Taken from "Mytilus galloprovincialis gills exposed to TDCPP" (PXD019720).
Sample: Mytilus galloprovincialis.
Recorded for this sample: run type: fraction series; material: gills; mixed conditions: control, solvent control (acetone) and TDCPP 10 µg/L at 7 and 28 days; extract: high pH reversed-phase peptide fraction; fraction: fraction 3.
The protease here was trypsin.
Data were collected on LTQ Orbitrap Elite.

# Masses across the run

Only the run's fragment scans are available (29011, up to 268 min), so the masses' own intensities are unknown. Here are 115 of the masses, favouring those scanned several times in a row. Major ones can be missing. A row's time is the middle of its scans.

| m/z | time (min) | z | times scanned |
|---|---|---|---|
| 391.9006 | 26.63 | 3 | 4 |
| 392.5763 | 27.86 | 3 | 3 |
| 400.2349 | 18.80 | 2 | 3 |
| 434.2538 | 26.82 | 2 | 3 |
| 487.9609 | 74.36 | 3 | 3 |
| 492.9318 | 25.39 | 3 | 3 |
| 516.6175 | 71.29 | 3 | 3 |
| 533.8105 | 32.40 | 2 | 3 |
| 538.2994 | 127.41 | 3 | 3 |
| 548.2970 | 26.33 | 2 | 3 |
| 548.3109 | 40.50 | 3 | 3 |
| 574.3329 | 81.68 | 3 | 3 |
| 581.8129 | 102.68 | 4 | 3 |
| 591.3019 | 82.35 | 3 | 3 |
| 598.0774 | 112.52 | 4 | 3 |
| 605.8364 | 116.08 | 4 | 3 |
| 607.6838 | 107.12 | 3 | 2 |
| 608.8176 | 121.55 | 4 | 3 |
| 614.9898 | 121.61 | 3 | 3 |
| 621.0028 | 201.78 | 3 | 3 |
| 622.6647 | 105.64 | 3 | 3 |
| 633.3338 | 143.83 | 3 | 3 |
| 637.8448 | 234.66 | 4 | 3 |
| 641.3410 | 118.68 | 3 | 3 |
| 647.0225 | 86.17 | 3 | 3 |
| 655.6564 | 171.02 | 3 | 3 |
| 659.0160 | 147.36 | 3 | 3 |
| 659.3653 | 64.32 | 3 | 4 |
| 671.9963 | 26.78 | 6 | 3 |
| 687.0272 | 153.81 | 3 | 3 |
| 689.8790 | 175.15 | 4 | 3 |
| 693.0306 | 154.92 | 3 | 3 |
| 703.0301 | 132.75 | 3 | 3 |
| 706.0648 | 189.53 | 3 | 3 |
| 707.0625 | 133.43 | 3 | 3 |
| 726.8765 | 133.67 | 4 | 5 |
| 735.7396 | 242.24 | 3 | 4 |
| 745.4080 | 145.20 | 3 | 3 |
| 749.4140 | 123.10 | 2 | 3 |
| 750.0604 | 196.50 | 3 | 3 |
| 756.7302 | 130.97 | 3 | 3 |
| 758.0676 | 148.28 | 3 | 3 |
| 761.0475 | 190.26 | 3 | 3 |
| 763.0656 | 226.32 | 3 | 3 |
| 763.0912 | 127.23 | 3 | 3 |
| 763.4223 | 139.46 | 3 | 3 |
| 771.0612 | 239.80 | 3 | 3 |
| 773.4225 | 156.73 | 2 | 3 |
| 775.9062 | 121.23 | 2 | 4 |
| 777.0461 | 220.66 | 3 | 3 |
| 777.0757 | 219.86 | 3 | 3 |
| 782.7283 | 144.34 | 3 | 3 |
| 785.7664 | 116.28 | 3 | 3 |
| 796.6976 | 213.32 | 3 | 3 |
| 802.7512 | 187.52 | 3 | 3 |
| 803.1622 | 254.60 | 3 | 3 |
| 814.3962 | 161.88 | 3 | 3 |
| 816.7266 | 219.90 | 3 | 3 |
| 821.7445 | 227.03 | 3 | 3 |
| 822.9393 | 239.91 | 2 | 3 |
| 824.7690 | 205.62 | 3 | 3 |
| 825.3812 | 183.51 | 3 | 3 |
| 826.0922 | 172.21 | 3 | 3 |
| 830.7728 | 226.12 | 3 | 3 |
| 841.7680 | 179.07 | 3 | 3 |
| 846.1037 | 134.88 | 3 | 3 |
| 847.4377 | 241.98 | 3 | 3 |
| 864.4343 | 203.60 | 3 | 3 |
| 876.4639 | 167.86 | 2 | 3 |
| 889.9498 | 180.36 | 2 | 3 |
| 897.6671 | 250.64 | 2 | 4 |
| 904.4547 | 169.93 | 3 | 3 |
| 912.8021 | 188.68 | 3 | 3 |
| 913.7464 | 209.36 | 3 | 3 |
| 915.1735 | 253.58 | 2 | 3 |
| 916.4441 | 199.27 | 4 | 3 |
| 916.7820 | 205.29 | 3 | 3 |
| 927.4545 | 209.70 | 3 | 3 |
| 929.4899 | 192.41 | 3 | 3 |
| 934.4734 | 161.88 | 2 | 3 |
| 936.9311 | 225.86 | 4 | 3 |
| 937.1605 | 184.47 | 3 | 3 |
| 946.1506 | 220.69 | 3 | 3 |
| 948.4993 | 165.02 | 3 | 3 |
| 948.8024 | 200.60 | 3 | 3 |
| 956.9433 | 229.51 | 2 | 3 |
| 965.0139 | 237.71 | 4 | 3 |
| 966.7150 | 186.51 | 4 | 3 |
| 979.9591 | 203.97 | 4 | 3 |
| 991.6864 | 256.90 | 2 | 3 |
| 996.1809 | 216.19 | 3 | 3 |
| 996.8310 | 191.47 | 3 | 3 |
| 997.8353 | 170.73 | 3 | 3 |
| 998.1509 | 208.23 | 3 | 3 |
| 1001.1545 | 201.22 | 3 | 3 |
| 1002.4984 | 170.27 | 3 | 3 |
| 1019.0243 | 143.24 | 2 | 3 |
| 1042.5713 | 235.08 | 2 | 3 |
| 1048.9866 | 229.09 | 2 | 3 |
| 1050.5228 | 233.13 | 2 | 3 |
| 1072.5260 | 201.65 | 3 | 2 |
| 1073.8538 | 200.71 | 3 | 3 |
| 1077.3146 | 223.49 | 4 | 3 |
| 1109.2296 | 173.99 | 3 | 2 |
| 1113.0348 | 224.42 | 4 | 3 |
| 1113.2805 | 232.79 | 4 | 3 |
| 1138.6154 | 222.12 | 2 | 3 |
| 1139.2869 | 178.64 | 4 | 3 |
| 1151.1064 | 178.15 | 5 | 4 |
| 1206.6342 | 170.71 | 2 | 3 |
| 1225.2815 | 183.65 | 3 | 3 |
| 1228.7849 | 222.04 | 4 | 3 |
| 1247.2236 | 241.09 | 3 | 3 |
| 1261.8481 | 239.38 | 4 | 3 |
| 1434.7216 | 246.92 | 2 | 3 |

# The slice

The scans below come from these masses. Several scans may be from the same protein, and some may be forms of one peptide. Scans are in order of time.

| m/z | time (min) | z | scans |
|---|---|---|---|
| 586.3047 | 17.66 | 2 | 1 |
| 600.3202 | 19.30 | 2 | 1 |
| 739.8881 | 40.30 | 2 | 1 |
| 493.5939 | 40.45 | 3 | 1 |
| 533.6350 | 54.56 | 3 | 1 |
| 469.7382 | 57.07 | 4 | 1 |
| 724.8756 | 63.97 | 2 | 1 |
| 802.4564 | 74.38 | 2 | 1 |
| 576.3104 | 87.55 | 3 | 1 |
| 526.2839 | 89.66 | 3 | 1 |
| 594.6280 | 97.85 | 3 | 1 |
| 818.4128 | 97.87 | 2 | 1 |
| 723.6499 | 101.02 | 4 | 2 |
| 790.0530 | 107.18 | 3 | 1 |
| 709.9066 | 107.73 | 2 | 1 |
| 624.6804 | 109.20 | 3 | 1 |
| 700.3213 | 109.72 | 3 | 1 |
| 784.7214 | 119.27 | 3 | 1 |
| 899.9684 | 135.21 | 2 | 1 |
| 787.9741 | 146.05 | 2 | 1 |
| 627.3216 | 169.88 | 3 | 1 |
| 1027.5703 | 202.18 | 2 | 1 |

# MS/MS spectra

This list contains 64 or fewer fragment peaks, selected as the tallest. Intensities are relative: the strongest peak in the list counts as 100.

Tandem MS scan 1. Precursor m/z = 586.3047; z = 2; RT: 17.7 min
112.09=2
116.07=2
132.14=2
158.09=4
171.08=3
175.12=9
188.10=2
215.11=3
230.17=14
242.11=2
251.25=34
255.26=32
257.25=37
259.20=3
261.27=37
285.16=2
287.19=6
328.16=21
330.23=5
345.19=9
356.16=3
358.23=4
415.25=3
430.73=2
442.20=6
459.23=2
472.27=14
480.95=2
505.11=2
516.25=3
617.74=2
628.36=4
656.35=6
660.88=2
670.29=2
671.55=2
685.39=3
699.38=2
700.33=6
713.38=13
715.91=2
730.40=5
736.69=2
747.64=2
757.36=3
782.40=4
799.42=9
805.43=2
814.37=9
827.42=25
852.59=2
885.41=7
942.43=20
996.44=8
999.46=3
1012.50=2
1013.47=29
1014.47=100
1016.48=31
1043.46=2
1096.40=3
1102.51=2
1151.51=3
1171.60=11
Best hit: (+229.16)-GAGGPSGNP(+15.99)GR (prob. 75%); or none of these (prob. 25%)
Source protein: Collagen, type IV, alpha (MGAL_10B012425, A0A8B6CMT7), if the peptide is right
Peak identities: b8 (827.42) | y3-NH3 (328.16) | b4 (472.27) | intact tag (230.17) | b7 (713.38) | precursor (1171.60) | y3 (345.19) | y9 (814.37) | y1 (175.12) | a8 (799.42) | y10 (885.41) | b6 (656.35) | b1 (287.19) | y7 (700.33) | y4-NH3 (442.20) | a2 (330.23) | y1-NH3 (158.09) | b2 (358.23) | a6 (628.36) | int. PSGN (356.16) | y8 (757.36) | a7 (685.39) | y2-NH3 (215.11) | b3 (415.25) | y5 (516.25) | a1 (259.20) | int. GPS (242.11) | R-NH3 immonium (112.09) | y4 (459.23)

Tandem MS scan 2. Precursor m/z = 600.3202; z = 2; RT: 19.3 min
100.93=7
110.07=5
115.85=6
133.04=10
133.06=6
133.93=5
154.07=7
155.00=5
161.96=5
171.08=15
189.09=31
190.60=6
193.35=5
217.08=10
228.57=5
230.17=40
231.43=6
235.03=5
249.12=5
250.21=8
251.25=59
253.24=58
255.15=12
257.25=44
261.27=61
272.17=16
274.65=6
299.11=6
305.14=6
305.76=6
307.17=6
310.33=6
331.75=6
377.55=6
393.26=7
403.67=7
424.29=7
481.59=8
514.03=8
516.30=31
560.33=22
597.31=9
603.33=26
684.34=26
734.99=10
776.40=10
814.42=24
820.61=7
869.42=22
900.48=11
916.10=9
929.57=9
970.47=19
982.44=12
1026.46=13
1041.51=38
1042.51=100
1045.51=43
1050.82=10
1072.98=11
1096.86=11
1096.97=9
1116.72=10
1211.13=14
Best hit: (+229.16)-TGQSPNNPR (prob. 99%)
Source protein: NAD(P)H oxidase (H2O2-forming) (MGAL_10B003361, A0A8B6EV54)
Peak identities: intact tag (230.17) | b3 (516.30) | b4 (603.33) | y6 (684.34) | b6 (814.42) | y8 (869.42) | y2 (272.17) | y2-NH3 (255.15) | y5 (597.31)

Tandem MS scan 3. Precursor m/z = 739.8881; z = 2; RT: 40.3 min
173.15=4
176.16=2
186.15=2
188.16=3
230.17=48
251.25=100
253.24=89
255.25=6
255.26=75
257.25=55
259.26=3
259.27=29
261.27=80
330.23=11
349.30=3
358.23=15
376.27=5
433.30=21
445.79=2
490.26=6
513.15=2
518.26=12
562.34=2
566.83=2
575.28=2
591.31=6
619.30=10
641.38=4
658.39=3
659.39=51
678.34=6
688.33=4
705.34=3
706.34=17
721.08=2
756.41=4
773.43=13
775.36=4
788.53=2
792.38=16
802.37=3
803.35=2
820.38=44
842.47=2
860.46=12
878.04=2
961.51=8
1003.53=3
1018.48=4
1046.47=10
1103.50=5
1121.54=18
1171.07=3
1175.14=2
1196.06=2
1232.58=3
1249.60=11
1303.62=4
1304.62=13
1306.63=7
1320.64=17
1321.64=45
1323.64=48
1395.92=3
Best hit: (+229.16)-QC(+57.02)TSNPEGK(+229.16) (prob. 99%)
Source protein: EF-hand domain-containing protein 1 (MGAL_10B034900, A0A8B6DR40)
Peak identities: y4 (659.39) | intact tag (230.17) | b5 (820.38) | y2 (433.30) | y8 (1121.54) | b4 (706.34) | a5 (792.38) | b1 (358.23) | y5 (773.43) | b2 (518.26) | y6 (860.46) | a1 (330.23) | b7 (1046.47) | b3 (619.30) | y7 (961.51) | a2 (490.26) | a3 (591.31) | a4 (678.34) | y1 (376.27) | b8 (1103.50) | b4-H2O (688.33) | y5-NH3 (756.41) | a7 (1018.48) | y4-H2O (641.38) | b5-H2O (802.37) | b5-NH3 (803.35) | y3 (562.34)

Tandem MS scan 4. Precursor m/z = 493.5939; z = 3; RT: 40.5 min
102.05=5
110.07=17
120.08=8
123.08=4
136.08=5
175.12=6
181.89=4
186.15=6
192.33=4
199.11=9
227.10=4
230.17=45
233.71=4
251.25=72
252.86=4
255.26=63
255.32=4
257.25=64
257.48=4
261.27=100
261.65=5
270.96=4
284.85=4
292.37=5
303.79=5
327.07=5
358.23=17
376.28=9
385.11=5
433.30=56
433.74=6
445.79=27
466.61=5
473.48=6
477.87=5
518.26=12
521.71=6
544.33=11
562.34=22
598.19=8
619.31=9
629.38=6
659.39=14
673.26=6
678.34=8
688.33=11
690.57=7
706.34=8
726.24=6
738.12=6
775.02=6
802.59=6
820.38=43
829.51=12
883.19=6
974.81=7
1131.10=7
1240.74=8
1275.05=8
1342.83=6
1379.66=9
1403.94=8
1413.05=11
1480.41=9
The same neutral mass as scan 3, at another charge and at about the same time. Recurring here: scan 3's b2, b3, b4, b5, y1, y2, y3 and y4.
Best hit: (+229.16)-QC(+57.02)TSNPEGK(+229.16) (prob. 99%)
Source protein: EF-hand domain-containing protein 1 (MGAL_10B034900, A0A8B6DR40)
Peak identities: y2 (433.30) | intact tag (230.17) | b5 (820.38) | y3 (562.34) | b1 (358.23) | y4 (659.39) | b2 (518.26) | b4-H2O (688.33) | y3-H2O (544.33) | y1 (376.28) | b3 (619.31) | b4 (706.34) | a4 (678.34) | E immonium (102.05)

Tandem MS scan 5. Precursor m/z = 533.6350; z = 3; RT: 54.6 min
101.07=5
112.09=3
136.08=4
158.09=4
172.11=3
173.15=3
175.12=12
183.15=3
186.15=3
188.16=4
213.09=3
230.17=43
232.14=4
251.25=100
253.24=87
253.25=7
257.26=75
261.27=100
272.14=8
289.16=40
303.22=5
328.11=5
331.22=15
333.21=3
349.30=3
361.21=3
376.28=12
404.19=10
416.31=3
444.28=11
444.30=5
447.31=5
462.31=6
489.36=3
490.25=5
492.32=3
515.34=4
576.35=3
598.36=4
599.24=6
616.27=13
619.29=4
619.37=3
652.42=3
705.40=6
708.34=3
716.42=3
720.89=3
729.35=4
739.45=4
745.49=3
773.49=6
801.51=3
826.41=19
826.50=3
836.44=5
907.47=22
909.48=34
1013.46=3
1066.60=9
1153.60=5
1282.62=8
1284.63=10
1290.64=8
Best hit: (+229.16)-K(+229.16)GEPLPDDNR (prob. 99%)
Source protein: Ig-like domain-containing protein (MGAL_10B063123, A0A8B6C7W9)
Peak identities: intact tag (230.17) | y2 (289.16) | y7 (826.41) | y5 (616.27) | y1 (175.12) | y3 (404.19) | y2-NH3 (272.14) | b3 (773.49) | y5-NH3 (599.24) | y1-NH3 (158.09) | y6 (729.35) | b7^2 (598.36) | a3 (745.49) | b5^2 (492.32) | R-NH3 immonium (112.09)

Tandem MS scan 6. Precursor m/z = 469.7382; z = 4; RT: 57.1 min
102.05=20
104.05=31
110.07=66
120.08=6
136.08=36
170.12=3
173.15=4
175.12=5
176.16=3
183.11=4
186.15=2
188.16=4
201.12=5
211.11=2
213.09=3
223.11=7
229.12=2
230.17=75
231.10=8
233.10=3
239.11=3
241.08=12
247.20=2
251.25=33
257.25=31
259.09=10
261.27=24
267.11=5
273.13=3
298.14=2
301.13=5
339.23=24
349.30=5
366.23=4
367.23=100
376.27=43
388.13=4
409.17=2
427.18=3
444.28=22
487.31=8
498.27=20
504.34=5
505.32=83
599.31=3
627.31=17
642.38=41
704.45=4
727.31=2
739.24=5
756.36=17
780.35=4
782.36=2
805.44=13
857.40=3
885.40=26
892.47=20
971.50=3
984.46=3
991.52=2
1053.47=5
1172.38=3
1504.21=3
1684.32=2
Best hit: (+229.16)-HMEEEVSYHEK(+229.16) (prob. 99%)
Source protein: ATP synthase F1 subunit epsilon (MGAL_10B039560, A0A8B6FYK5)
Peak identities: b1 (367.23) | y2 (505.32) | intact tag (230.17) | H immonium (110.07) | y1 (376.27) | y3 (642.38) | Y immonium (136.08) | M immonium (104.05) | b5 (885.40) | a1 (339.23) | E immonium (102.05) | b2 (498.27) | y5 (892.47) | b4 (756.36) | b3 (627.31) | y4 (805.44) | int. EE-H2O (241.08) | int. EE (259.09) | y2-H2O (487.31) | int. EE-CO (231.10) | int. EV-CO (201.12) | int. YH (301.13) | int. HE (267.11) | int. EEE (388.13) | a5 (857.40) | int. YH-CO (273.13) | a3 (599.31) | b6 (984.46) | int. HE-CO (239.11) | int. EV (229.12) | int. EV-H2O (211.11)

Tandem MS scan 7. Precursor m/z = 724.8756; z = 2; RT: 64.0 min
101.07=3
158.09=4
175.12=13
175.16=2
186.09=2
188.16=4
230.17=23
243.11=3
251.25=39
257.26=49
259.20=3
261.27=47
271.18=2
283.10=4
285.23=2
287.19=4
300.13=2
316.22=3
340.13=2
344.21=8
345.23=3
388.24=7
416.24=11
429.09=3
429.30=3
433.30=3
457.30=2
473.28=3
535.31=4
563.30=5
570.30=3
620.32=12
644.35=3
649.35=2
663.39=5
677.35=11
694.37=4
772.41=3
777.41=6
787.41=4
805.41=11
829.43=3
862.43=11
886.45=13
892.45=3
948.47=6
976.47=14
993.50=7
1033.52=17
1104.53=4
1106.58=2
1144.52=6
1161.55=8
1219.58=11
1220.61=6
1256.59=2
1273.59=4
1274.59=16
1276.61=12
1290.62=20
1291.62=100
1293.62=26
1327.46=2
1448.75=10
Best hit: (+229.16)-GEFGGQGNQGIR (prob. 99%)
Source protein: Collagen, type IV, alpha (MGAL_10B012425, A0A8B6CMT7)
Peak identities: intact tag (230.17) | y10 (1033.52) | b8 (976.47) | y9 (886.45) | y1 (175.12) | b4 (620.32) | b5 (677.35) | b2 (416.24) | b6 (805.41) | b7 (862.43) | precursor (1448.75) | b10 (1161.55) | a2 (388.24) | b10-NH3 (1144.52) | a6 (777.41) | a8 (948.47) | b3 (563.30) | b1 (287.19) | y1-NH3 (158.09) | a3 (535.31) | b9 (1104.53) | y6 (644.35) | int. GGQ (243.11) | y5-NH3 (570.30) | y7 (772.41) | y8 (829.43) | y4 (473.28) | Q immonium (101.07) | y3 (345.23) | a1 (259.20) | y2-NH3 (271.18) | int. QGN (300.13) | a5 (649.35)

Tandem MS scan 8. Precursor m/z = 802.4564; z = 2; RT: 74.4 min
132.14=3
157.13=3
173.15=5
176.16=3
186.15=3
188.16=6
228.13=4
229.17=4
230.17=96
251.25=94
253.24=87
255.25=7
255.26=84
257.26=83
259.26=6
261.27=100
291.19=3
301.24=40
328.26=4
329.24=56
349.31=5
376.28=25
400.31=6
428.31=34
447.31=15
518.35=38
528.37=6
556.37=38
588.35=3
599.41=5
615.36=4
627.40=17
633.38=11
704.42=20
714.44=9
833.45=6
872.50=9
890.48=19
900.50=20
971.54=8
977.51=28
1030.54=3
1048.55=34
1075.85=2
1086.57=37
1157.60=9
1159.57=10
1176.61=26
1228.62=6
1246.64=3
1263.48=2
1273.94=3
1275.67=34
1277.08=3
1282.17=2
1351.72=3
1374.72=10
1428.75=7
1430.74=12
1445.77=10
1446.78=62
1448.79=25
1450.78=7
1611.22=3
Best hit: (+229.16)-VVQASGEADAAK(+229.16) (prob. 99%)
Source protein: Prohibitin (MGAL_10B003470, A0A8B6BJW5)
Peak identities: intact tag (230.17) | b1 (329.24) | a1 (301.24) | y3 (518.35) | b3 (556.37) | b9 (1086.57) | y9 (1048.55) | y11 (1275.67) | b2 (428.31) | y8 (977.51) | y10 (1176.61) | y1 (376.28) | y5 (704.42) | b7 (900.50) | y7 (890.48) | b4 (627.40) | y2 (447.31) | y4 (633.38) | y10-NH3 (1159.57) | b10 (1157.60) | b5 (714.44) | b8 (971.54) | y6 (833.45) | a3 (528.37) | a2 (400.31) | a4 (599.41) | int. VQ (228.13) | y9-H2O (1030.54)

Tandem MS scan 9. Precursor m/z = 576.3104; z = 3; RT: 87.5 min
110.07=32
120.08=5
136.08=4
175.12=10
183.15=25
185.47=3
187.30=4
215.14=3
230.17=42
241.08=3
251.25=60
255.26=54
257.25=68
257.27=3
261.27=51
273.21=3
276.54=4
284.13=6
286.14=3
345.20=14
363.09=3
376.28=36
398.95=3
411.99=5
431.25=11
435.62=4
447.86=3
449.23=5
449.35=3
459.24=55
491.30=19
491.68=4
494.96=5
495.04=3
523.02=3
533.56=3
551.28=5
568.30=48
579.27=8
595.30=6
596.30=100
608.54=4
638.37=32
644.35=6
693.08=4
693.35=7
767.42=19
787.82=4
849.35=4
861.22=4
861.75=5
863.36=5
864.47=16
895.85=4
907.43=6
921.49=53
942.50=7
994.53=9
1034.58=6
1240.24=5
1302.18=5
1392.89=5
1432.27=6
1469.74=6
Best hit: (+229.16)-DNHPIGPEFDK(+229.16) (prob. 99%)
Source protein: Ig-like domain-containing protein (MGAL_10B063123, A0A8B6C7W9)
Peak identities: b3 (596.30) | b2 (459.24) | y6 (921.49) | a3 (568.30) | intact tag (230.17) | y1 (376.28) | H immonium (110.07) | y3 (638.37) | y4 (767.42) | y2 (491.30) | y5 (864.47) | b1 (345.20) | a2 (431.25) | b3-NH3 (579.27) | b7-H2O (942.50) | b4 (693.35) | int. GPE (284.13) | y7 (1034.58) | F immonium (120.08)

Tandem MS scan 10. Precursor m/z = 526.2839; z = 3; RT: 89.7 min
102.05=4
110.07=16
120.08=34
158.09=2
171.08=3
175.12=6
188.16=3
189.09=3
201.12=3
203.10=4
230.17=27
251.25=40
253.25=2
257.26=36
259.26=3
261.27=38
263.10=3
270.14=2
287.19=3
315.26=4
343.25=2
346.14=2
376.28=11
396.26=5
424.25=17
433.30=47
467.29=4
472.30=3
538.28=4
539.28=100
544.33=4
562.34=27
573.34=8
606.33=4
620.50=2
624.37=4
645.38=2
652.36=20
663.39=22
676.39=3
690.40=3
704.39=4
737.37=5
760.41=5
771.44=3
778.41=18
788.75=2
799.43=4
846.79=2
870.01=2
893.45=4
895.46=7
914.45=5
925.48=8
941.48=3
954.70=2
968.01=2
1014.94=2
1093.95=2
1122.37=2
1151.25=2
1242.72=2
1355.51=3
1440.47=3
Best hit: (+229.16)-GHDLFDTEGK(+229.16) (prob. 99%)
Source protein: NAD(P)H oxidase (H2O2-forming) (MGAL_10B003361, A0A8B6EV54)
Peak identities: b3 (539.28) | y2 (433.30) | F immonium (120.08) | y3 (562.34) | intact tag (230.17) | y4 (663.39) | b4 (652.36) | y5 (778.41) | b2 (424.25) | H immonium (110.07) | y1 (376.28) | y6 (925.48) | y5-H2O (760.41) | b6 (914.45) | a2 (396.26) | E immonium (102.05) | a4 (624.37) | y3-H2O (544.33) | b5 (799.43) | a5 (771.44) | int. FD (263.10) | b1 (287.19) | b3^2 (270.14) | y4-H2O (645.38)

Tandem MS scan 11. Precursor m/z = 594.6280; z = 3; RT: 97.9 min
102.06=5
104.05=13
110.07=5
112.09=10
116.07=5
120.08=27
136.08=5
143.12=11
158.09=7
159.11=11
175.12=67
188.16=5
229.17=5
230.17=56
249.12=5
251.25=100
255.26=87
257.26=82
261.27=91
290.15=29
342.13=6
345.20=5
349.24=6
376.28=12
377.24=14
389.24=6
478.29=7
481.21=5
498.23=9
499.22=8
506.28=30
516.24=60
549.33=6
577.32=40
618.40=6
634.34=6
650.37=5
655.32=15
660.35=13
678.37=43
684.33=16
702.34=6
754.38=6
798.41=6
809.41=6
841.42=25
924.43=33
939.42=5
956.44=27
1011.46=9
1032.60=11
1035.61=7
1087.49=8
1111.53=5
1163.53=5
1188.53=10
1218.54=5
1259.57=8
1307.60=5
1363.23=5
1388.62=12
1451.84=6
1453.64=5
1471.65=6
Best hit: (+229.16)-FEATMDSVRPEDR (prob. 99%)
Source protein: EF-hand domain-containing protein 1 (MGAL_10B034900, A0A8B6DR40)
Peak identities: y1 (175.12) | y4 (516.24) | intact tag (230.17) | b4 (678.37) | b3 (577.32) | b6 (924.43) | b2 (506.28) | y2 (290.15) | y8-NH3 (956.44) | F immonium (120.08) | y7-NH3 (841.42) | y5-NH3 (655.32) | b1 (377.24) | b4-H2O (660.35) | M immonium (104.05) | y12-NH3 (1388.62) | y10-NH3 (1188.53) | R-NH3 immonium (112.09) | y4-H2O (498.23) | b7 (1011.46) | y11-NH3 (1259.57) | y9-NH3 (1087.49) | y4-NH3 (499.22) | a2 (478.29) | y1-NH3 (158.09) | a1 (349.24) | int. PED (342.13) | b5 (809.41) | a3 (549.33) | y6-NH3 (754.38) | E immonium (102.06) | a4 (650.37)

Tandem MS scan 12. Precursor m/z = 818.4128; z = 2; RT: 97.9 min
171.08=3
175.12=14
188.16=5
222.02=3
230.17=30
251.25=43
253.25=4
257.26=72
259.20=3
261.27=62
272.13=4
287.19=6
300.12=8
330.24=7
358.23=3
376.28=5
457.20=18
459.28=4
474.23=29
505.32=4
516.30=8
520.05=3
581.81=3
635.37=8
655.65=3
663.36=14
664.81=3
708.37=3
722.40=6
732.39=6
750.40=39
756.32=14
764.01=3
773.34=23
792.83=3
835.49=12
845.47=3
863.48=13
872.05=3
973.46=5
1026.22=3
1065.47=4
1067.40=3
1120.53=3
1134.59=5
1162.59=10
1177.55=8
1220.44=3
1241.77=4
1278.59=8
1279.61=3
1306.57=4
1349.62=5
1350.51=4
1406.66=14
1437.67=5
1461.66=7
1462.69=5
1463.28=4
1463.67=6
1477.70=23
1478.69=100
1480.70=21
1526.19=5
Best hit: (+229.16)-GATGFSIP(+15.99)GEP(+15.99)GER (prob. 70%); or none of these (prob. 30%)
Source protein: Collagen, type IV, alpha (MGAL_10B012425, A0A8B6CMT7), if the peptide is right
Peak identities: b6 (750.40) | intact tag (230.17) | y4 (474.23) | y7 (773.34) | y4-NH3 (457.20) | b5 (663.36) | y7-NH3 (756.32) | y1 (175.12) | b7 (863.48) | a7 (835.49) | b10 (1162.59) | b4 (516.30) | int. P(+15.99)GE (300.12) | y11 (1177.55) | y12 (1278.59) | a5 (635.37) | a2 (330.24) | b1 (287.19) | a6 (722.40) | b6-H2O (732.39) | y9 (973.46) | y13 (1349.62) | b3 (459.28) | b7-H2O (845.47) | y10 (1120.53) | a1 (259.20) | b2 (358.23)

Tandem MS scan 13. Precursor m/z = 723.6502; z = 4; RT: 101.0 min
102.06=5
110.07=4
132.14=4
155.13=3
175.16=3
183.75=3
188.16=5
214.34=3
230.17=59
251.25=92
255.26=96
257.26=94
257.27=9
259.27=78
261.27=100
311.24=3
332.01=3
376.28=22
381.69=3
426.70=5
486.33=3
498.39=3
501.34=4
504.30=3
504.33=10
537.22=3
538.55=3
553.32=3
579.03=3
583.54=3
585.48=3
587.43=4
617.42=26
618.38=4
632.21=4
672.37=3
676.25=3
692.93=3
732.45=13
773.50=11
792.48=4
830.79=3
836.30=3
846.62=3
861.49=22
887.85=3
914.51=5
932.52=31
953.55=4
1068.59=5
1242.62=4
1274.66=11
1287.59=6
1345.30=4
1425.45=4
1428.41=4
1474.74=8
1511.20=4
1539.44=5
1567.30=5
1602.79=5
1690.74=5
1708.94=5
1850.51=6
Best hit: (+229.16)-K(+229.16)ADGGEEEAEQK(+229.16)AEDLQK(+229.16) (prob. 99%)
Source protein: Troponin T, fast skeletal muscle (MGAL_10B040486, A0A8B6H9B9)
Peak identities: intact tag (230.17) | y6 (932.52) | y3 (617.42) | y1 (376.28) | y5 (861.49) | y4 (732.45) | b8 (1274.66) | b3 (773.50) | y2 (504.33) | b10 (1474.74) | y6-H2O (914.51) | b11 (1602.79) | E immonium (102.06) | b1 (587.43) | y2-H2O (486.33)

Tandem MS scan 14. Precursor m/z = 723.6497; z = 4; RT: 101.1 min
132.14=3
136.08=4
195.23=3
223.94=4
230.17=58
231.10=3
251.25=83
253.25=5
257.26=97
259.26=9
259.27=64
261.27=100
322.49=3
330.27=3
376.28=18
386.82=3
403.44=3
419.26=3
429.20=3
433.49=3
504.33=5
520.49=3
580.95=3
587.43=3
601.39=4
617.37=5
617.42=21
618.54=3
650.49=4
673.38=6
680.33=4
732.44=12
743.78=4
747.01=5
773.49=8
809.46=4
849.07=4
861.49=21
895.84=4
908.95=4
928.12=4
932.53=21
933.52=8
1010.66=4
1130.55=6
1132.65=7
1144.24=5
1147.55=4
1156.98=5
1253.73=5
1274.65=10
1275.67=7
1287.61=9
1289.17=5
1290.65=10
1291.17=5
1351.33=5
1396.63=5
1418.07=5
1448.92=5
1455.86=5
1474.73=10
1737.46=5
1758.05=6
The same precursor as scan 13 and at about the same time. Recurring here: that scan's b8, b10, y1, y2, y3, y4, y5 and y6.
Best hit: (+229.16)-K(+229.16)ADGGEEEAEQK(+229.16)AEDLQK(+229.16) (prob. 99%)
Source protein: Troponin T, fast skeletal muscle (MGAL_10B040486, A0A8B6H9B9)
Peak identities: intact tag (230.17) | y3 (617.42) | y5 (861.49) | y6 (932.53) | y1 (376.28) | y4 (732.44) | b8 (1274.65) | b10 (1474.73) | b3 (773.49) | y2 (504.33) | y10^2 (809.46) | b1 (587.43)

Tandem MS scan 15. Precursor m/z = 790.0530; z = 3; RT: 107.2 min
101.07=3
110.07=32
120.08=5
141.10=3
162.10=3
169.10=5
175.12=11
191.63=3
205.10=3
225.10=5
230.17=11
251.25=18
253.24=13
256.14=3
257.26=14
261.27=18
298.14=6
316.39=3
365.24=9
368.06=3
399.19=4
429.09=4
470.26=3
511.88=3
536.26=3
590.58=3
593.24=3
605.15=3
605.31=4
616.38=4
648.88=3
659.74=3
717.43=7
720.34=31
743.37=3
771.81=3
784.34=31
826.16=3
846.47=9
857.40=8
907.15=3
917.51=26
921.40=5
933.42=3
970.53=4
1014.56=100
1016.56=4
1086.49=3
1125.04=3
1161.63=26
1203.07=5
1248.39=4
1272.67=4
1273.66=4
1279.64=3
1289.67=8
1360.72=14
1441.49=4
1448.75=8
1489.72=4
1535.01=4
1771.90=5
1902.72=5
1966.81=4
Best hit: (+229.16)-YM(+15.99)EDHSAQFPAETVQTLR (prob. 99%)
Source protein: EF-hand domain-containing protein 1 (MGAL_10B034900, A0A8B6DR40)
Peak identities: y9 (1014.56) | H immonium (110.07) | b4-CH4SO (720.34) | b4 (784.34) | y8 (917.51) | y10 (1161.63) | y12 (1360.72) | intact tag (230.17) | y1 (175.12) | y7 (846.47) | a1 (365.24) | b5-CH4SO (857.40) | y11 (1289.67) | y6 (717.43) | int. PAE (298.14) | F immonium (120.08) | b5 (921.40) | int. HS (225.10) | int. PA (169.10) | int. PAET (399.19) | b3-CH4SO (605.31) | y5 (616.38) | y11-NH3 (1272.67) | Q immonium (101.07) | int. PA-CO (141.10)

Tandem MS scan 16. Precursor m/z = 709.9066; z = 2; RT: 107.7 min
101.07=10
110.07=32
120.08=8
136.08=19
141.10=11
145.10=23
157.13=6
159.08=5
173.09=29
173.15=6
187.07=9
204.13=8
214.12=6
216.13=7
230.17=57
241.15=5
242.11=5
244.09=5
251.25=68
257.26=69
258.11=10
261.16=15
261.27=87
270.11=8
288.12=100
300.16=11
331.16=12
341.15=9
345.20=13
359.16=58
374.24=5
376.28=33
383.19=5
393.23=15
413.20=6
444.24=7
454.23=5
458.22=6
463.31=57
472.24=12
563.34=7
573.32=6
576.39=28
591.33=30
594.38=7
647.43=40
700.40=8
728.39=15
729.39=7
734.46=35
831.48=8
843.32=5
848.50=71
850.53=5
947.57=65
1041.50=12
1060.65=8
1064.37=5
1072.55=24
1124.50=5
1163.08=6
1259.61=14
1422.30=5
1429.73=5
Best hit: TADAIVNSALSK(+229.16) (prob. 99%)
Source protein: protein disulfide-isomerase (MGAL_10B043772, A0A8B6FXU3)
Peak identities: b3 (288.12) | y6 (848.50) | y7 (947.57) | b4 (359.16) | intact tag (230.17) | y2 (463.31) | y4 (647.43) | y5 (734.46) | y1 (376.28) | b2 (173.09) | y3 (576.39) | a2 (145.10) | b5 (472.24) | a4 (331.16) | int. DAI (300.16) | int. ADA (258.11) | b4-H2O (341.15) | int. AD (187.07) | b3-H2O (270.11) | y6-NH3 (831.48) | y8 (1060.65) | a5 (444.24) | int. VN (214.12) | int. SA (159.08) | b5-H2O (454.23)

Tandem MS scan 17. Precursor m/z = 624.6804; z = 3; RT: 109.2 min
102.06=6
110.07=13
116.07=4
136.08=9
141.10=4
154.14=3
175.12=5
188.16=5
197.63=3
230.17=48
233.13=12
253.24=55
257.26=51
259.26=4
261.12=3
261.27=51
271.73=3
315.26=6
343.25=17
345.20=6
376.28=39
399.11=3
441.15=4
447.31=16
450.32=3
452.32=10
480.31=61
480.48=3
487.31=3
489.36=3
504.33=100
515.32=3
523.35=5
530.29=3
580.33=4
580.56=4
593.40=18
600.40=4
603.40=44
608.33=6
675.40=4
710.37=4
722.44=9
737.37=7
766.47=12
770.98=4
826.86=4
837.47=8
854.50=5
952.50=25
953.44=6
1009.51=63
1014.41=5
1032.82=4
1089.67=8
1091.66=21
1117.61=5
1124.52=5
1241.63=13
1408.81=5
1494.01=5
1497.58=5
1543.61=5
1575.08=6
Best hit: (+229.16)-IHIEDDGPYVGAK(+229.16) (prob. 99%)
Source protein: Ig-like domain-containing protein (MGAL_10B063123, A0A8B6C7W9)
Peak identities: y3 (504.33) | b7 (1009.51) | b2 (480.31) | intact tag (230.17) | y4 (603.40) | y1 (376.28) | b6 (952.50) | b3 (593.40) | b1 (343.25) | y2 (447.31) | H immonium (110.07) | y5 (766.47) | int. PY-CO (233.13) | a2 (452.32) | Y immonium (136.08) | b4 (722.44) | b5 (837.47) | a1 (315.26) | E immonium (102.06) | y3-NH3 (487.31) | int. PY (261.12)

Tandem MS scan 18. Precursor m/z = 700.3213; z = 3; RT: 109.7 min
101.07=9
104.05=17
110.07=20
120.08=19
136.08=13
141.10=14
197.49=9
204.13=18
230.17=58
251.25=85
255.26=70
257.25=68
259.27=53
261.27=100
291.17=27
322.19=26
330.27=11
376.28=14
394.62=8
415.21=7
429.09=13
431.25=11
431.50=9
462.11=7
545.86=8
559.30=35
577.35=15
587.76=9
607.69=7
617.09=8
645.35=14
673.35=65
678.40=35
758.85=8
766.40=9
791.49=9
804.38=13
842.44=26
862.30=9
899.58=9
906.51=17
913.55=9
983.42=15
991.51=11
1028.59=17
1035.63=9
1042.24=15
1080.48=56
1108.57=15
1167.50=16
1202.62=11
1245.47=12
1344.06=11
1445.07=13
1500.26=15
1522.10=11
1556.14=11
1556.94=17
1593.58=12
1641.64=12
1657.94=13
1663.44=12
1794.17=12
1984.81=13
Best hit: (+229.16)-GSGQNMQSPGSC(+57.02)LEDFR (prob. 99%)
Source protein: Collagen, type IV, alpha (MGAL_10B012425, A0A8B6CMT7)
Peak identities: b5 (673.35) | intact tag (230.17) | y9 (1080.48) | b4 (559.30) | y2 (322.19) | F immonium (120.08) | M immonium (104.05) | y10 (1167.50) | y8 (983.42) | a5 (645.35) | b6 (804.38) | b3 (431.25) | Q immonium (101.07)

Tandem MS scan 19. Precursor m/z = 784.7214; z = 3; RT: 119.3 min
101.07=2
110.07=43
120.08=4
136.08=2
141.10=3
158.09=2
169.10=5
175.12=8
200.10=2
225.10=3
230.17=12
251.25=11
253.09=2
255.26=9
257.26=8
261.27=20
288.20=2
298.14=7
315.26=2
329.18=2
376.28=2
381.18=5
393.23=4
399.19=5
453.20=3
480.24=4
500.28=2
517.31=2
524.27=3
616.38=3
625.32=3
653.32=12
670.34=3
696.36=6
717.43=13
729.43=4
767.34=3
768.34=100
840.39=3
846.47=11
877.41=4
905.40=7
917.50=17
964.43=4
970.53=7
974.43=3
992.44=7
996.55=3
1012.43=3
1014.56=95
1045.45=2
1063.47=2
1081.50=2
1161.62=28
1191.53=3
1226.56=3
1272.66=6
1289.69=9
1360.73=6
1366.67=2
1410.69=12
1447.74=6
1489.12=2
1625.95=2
Relative to scan 15, the neutral mass is about 15.99 Da lighter. The peaks in common include that scan's y5, y6, y7, y8, y9, y10, y11 and y12. Shifted by that mass: scan 15's b4 to 768.34, b5 to 905.40.
Best hit: (+229.16)-YMEDHSAQFPAETVQTLR (prob. 99%)
Source protein: EF-hand domain-containing protein 1 (MGAL_10B034900, A0A8B6DR40)
Peak identities: b4 (768.34) | y9 (1014.56) | H immonium (110.07) | y10 (1161.62) | y8 (917.50) | y6 (717.43) | intact tag (230.17) | b3 (653.32) | y7 (846.47) | y11 (1289.69) | y1 (175.12) | b5 (905.40) | b6 (992.44) | int. PAE (298.14) | y13 (1447.74) | y12 (1360.73) | y11-NH3 (1272.66) | int. PAET (399.19) | int. PA (169.10) | a5 (877.41) | F immonium (120.08) | b1 (393.23) | a6 (964.43) | b2 (524.27) | b8 (1191.53) | a3 (625.32) | int. PA-CO (141.10) | y5 (616.38) | b5^2 (453.20) | y9-H2O (996.55) | b6-H2O (974.43) | int. HS (225.10) | b7 (1063.47) | int. DH (253.09) | Q immonium (101.07) | y1-NH3 (158.09) | y4 (517.31) | int. TVQ (329.18) | int. AQ (200.10) | y4-NH3 (500.28) | Y immonium (136.08) | b7-H2O (1045.45) | y2 (288.20)

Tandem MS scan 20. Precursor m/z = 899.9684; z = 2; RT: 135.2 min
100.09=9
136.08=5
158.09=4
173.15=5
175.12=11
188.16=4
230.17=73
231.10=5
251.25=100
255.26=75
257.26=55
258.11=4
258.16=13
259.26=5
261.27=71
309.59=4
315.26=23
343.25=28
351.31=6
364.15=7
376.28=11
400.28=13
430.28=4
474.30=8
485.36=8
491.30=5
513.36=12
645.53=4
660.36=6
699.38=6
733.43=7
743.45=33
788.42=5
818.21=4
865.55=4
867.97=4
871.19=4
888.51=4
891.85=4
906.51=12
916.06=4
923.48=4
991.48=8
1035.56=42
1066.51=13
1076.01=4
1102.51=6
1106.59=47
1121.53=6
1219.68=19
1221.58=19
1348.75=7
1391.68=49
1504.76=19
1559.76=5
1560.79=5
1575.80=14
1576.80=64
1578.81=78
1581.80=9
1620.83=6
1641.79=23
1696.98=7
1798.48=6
Best hit: (+229.16)-LGLTEYEAIQEM(+15.99)R isolated at M+1 (prob. 90%)
Source protein: Creatine kinase (MGAL_10B039074, A0A8B6G3F1)
Peak identities: intact tag (230.17) | y12-CH4SO (1391.68) | b8 (1106.59) | b7 (1035.56) | b5 (743.45) | b1 (343.25) | a1 (315.26) | y10-CH4SO (1221.58) | b9 (1219.68) | y2-CH4SO (258.16) | b2 (400.28) | b3 (513.36) | b6 (906.51) | y1 (175.12) | y8-CH4SO (991.48) | a3 (485.36) | int. YEA (364.15) | y6-CH4SO (699.38) | Y immonium (136.08) | b6-H2O (888.51) | y1-NH3 (158.09)

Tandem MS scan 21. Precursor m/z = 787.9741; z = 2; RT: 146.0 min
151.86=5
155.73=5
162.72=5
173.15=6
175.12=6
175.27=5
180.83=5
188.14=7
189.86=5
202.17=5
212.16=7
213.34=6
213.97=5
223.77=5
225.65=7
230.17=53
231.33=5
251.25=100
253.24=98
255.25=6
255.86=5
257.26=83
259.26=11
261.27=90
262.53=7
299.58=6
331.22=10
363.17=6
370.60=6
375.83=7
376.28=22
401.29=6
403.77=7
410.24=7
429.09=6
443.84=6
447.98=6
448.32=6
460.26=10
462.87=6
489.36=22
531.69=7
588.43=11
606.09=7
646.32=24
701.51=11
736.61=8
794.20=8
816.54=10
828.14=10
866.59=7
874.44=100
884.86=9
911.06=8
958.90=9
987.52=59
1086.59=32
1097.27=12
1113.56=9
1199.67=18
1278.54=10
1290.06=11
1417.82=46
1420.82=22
Best hit: (+229.16)-TEGEIDLVLK(+229.16) (prob. 99%)
Source protein: NAD(P)H oxidase (H2O2-forming) (MGAL_10B003361, A0A8B6EV54)
Peak identities: b6 (874.44) | b7 (987.52) | intact tag (230.17) | b8 (1086.59) | b4 (646.32) | y2 (489.36) | y1 (376.28) | b9 (1199.67) | y3 (588.43) | y4 (701.51) | y5 (816.54) | b2 (460.26) | b1 (331.22)

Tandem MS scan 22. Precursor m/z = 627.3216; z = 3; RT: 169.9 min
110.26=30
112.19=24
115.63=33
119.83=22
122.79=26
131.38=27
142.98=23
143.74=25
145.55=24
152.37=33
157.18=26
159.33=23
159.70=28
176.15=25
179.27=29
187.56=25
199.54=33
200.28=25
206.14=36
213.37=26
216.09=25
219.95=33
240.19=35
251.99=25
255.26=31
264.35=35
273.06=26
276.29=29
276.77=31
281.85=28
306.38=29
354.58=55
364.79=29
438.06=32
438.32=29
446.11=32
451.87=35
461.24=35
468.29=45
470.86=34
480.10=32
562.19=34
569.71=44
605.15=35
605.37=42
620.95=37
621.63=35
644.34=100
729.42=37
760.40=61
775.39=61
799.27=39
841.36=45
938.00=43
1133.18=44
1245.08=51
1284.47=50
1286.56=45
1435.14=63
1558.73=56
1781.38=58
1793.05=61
Best hit: (+229.16)-LADDMMTIYEPPVR (prob. 90%)
Source protein: EF-hand domain-containing protein 1 (MGAL_10B034900, A0A8B6DR40)
Peak identities: b4 (644.34) | y6 (760.40) | b5 (775.39) | y4 (468.29)

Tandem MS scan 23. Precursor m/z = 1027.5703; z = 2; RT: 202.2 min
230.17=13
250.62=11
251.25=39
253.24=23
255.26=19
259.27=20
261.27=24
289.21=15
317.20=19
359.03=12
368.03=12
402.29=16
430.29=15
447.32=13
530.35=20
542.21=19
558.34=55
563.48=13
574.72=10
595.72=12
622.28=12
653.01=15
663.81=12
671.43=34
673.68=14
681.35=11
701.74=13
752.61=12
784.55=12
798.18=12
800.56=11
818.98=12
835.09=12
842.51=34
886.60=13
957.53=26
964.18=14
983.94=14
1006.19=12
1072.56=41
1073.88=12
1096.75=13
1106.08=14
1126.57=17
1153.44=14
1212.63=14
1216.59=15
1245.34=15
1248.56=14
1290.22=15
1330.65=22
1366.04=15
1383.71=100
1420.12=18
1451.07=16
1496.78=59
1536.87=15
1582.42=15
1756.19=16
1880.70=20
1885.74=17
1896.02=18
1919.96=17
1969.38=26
Best hit: (+229.16)-SLQLPVDDDVINELVR (prob. 90%)
Source protein: EF-hand domain-containing protein 1 (MGAL_10B034900, A0A8B6DR40)
Peak identities: y12 (1383.71) | y13 (1496.78) | b3 (558.34) | y9 (1072.56) | b4 (671.43) | y7 (842.51) | y8 (957.53) | a3 (530.35) | b1 (317.20) | int. PVDDD (542.21) | a2 (402.29) | b2 (430.29) | a1 (289.21) | b9 (1212.63) | intact tag (230.17)

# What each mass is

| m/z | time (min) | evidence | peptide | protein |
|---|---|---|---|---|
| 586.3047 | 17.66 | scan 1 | (+229.16)-GAGGPSGNP(+15.99)GR (uncertain) | Collagen, type IV, alpha (A0A8B6CMT7), if the peptide is right |
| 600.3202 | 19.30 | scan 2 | (+229.16)-TGQSPNNPR | NAD(P)H oxidase (H2O2-forming) (A0A8B6EV54) |
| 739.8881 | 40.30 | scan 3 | (+229.16)-QC(+57.02)TSNPEGK(+229.16) | EF-hand domain-containing protein 1 (A0A8B6DR40) |
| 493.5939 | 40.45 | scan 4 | (+229.16)-QC(+57.02)TSNPEGK(+229.16) | EF-hand domain-containing protein 1 (A0A8B6DR40) |
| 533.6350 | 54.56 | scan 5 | (+229.16)-K(+229.16)GEPLPDDNR | Ig-like domain-containing protein (A0A8B6C7W9) |
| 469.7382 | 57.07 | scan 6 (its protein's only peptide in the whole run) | (+229.16)-HMEEEVSYHEK(+229.16) | ATP synthase F1 subunit epsilon (A0A8B6FYK5) (rests on one peptide) |
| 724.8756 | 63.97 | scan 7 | (+229.16)-GEFGGQGNQGIR | Collagen, type IV, alpha (A0A8B6CMT7) |
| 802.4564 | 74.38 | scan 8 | (+229.16)-VVQASGEADAAK(+229.16) | Prohibitin (A0A8B6BJW5) |
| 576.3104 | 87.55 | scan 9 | (+229.16)-DNHPIGPEFDK(+229.16) | Ig-like domain-containing protein (A0A8B6C7W9) |
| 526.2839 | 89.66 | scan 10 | (+229.16)-GHDLFDTEGK(+229.16) | NAD(P)H oxidase (H2O2-forming) (A0A8B6EV54) |
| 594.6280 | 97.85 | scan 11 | (+229.16)-FEATMDSVRPEDR | EF-hand domain-containing protein 1 (A0A8B6DR40) |
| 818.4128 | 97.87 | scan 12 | (+229.16)-GATGFSIP(+15.99)GEP(+15.99)GER (uncertain) | Collagen, type IV, alpha (A0A8B6CMT7), if the peptide is right |
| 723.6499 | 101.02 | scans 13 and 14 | (+229.16)-K(+229.16)ADGGEEEAEQK(+229.16)AEDLQK(+229.16) | Troponin T, fast skeletal muscle (A0A8B6H9B9) |
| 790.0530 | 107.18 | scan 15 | (+229.16)-YM(+15.99)EDHSAQFPAETVQTLR | EF-hand domain-containing protein 1 (A0A8B6DR40) |
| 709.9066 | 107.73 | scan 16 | TADAIVNSALSK(+229.16) | protein disulfide-isomerase (A0A8B6FXU3) |
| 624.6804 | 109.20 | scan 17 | (+229.16)-IHIEDDGPYVGAK(+229.16) | Ig-like domain-containing protein (A0A8B6C7W9) |
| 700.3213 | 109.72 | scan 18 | (+229.16)-GSGQNMQSPGSC(+57.02)LEDFR | Collagen, type IV, alpha (A0A8B6CMT7) |
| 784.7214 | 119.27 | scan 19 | (+229.16)-YMEDHSAQFPAETVQTLR | EF-hand domain-containing protein 1 (A0A8B6DR40) |
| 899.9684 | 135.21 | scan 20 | (+229.16)-LGLTEYEAIQEM(+15.99)R isolated at M+1 | Creatine kinase (A0A8B6G3F1) |
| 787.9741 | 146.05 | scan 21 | (+229.16)-TEGEIDLVLK(+229.16) | NAD(P)H oxidase (H2O2-forming) (A0A8B6EV54) |
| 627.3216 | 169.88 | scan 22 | (+229.16)-LADDMMTIYEPPVR | EF-hand domain-containing protein 1 (A0A8B6DR40) |
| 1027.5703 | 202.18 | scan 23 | (+229.16)-SLQLPVDDDVINELVR | EF-hand domain-containing protein 1 (A0A8B6DR40) |

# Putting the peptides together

- Scans 2, 10 and 21: 3 peptides of NAD(P)H oxidase (H2O2-forming) (MGAL_10B003361, A0A8B6EV54). These scans cover residues 122-131, 147-155 and 769-778 of its 1497 residues.
- Scans 3, 4, 11, 15, 19, 22 and 23: 5 peptides of EF-hand domain-containing protein 1 (MGAL_10B034900, A0A8B6DR40). These scans cover residues 1574-1586, 1596-1609, 1667-1684 and 1757-1781 of its 1794 residues.
- Scans 5, 9 and 17: 3 peptides of Ig-like domain-containing protein (MGAL_10B063123, A0A8B6C7W9). These scans cover residues 60-70 and 257-279 of its 377 residues.
- Scans 7 and 18: 2 peptides of Collagen, type IV, alpha (MGAL_10B012425, A0A8B6CMT7). These scans cover residues 76-87 and 1658-1674 of its 1734 residues. Scans 1 and 12 may belong here too.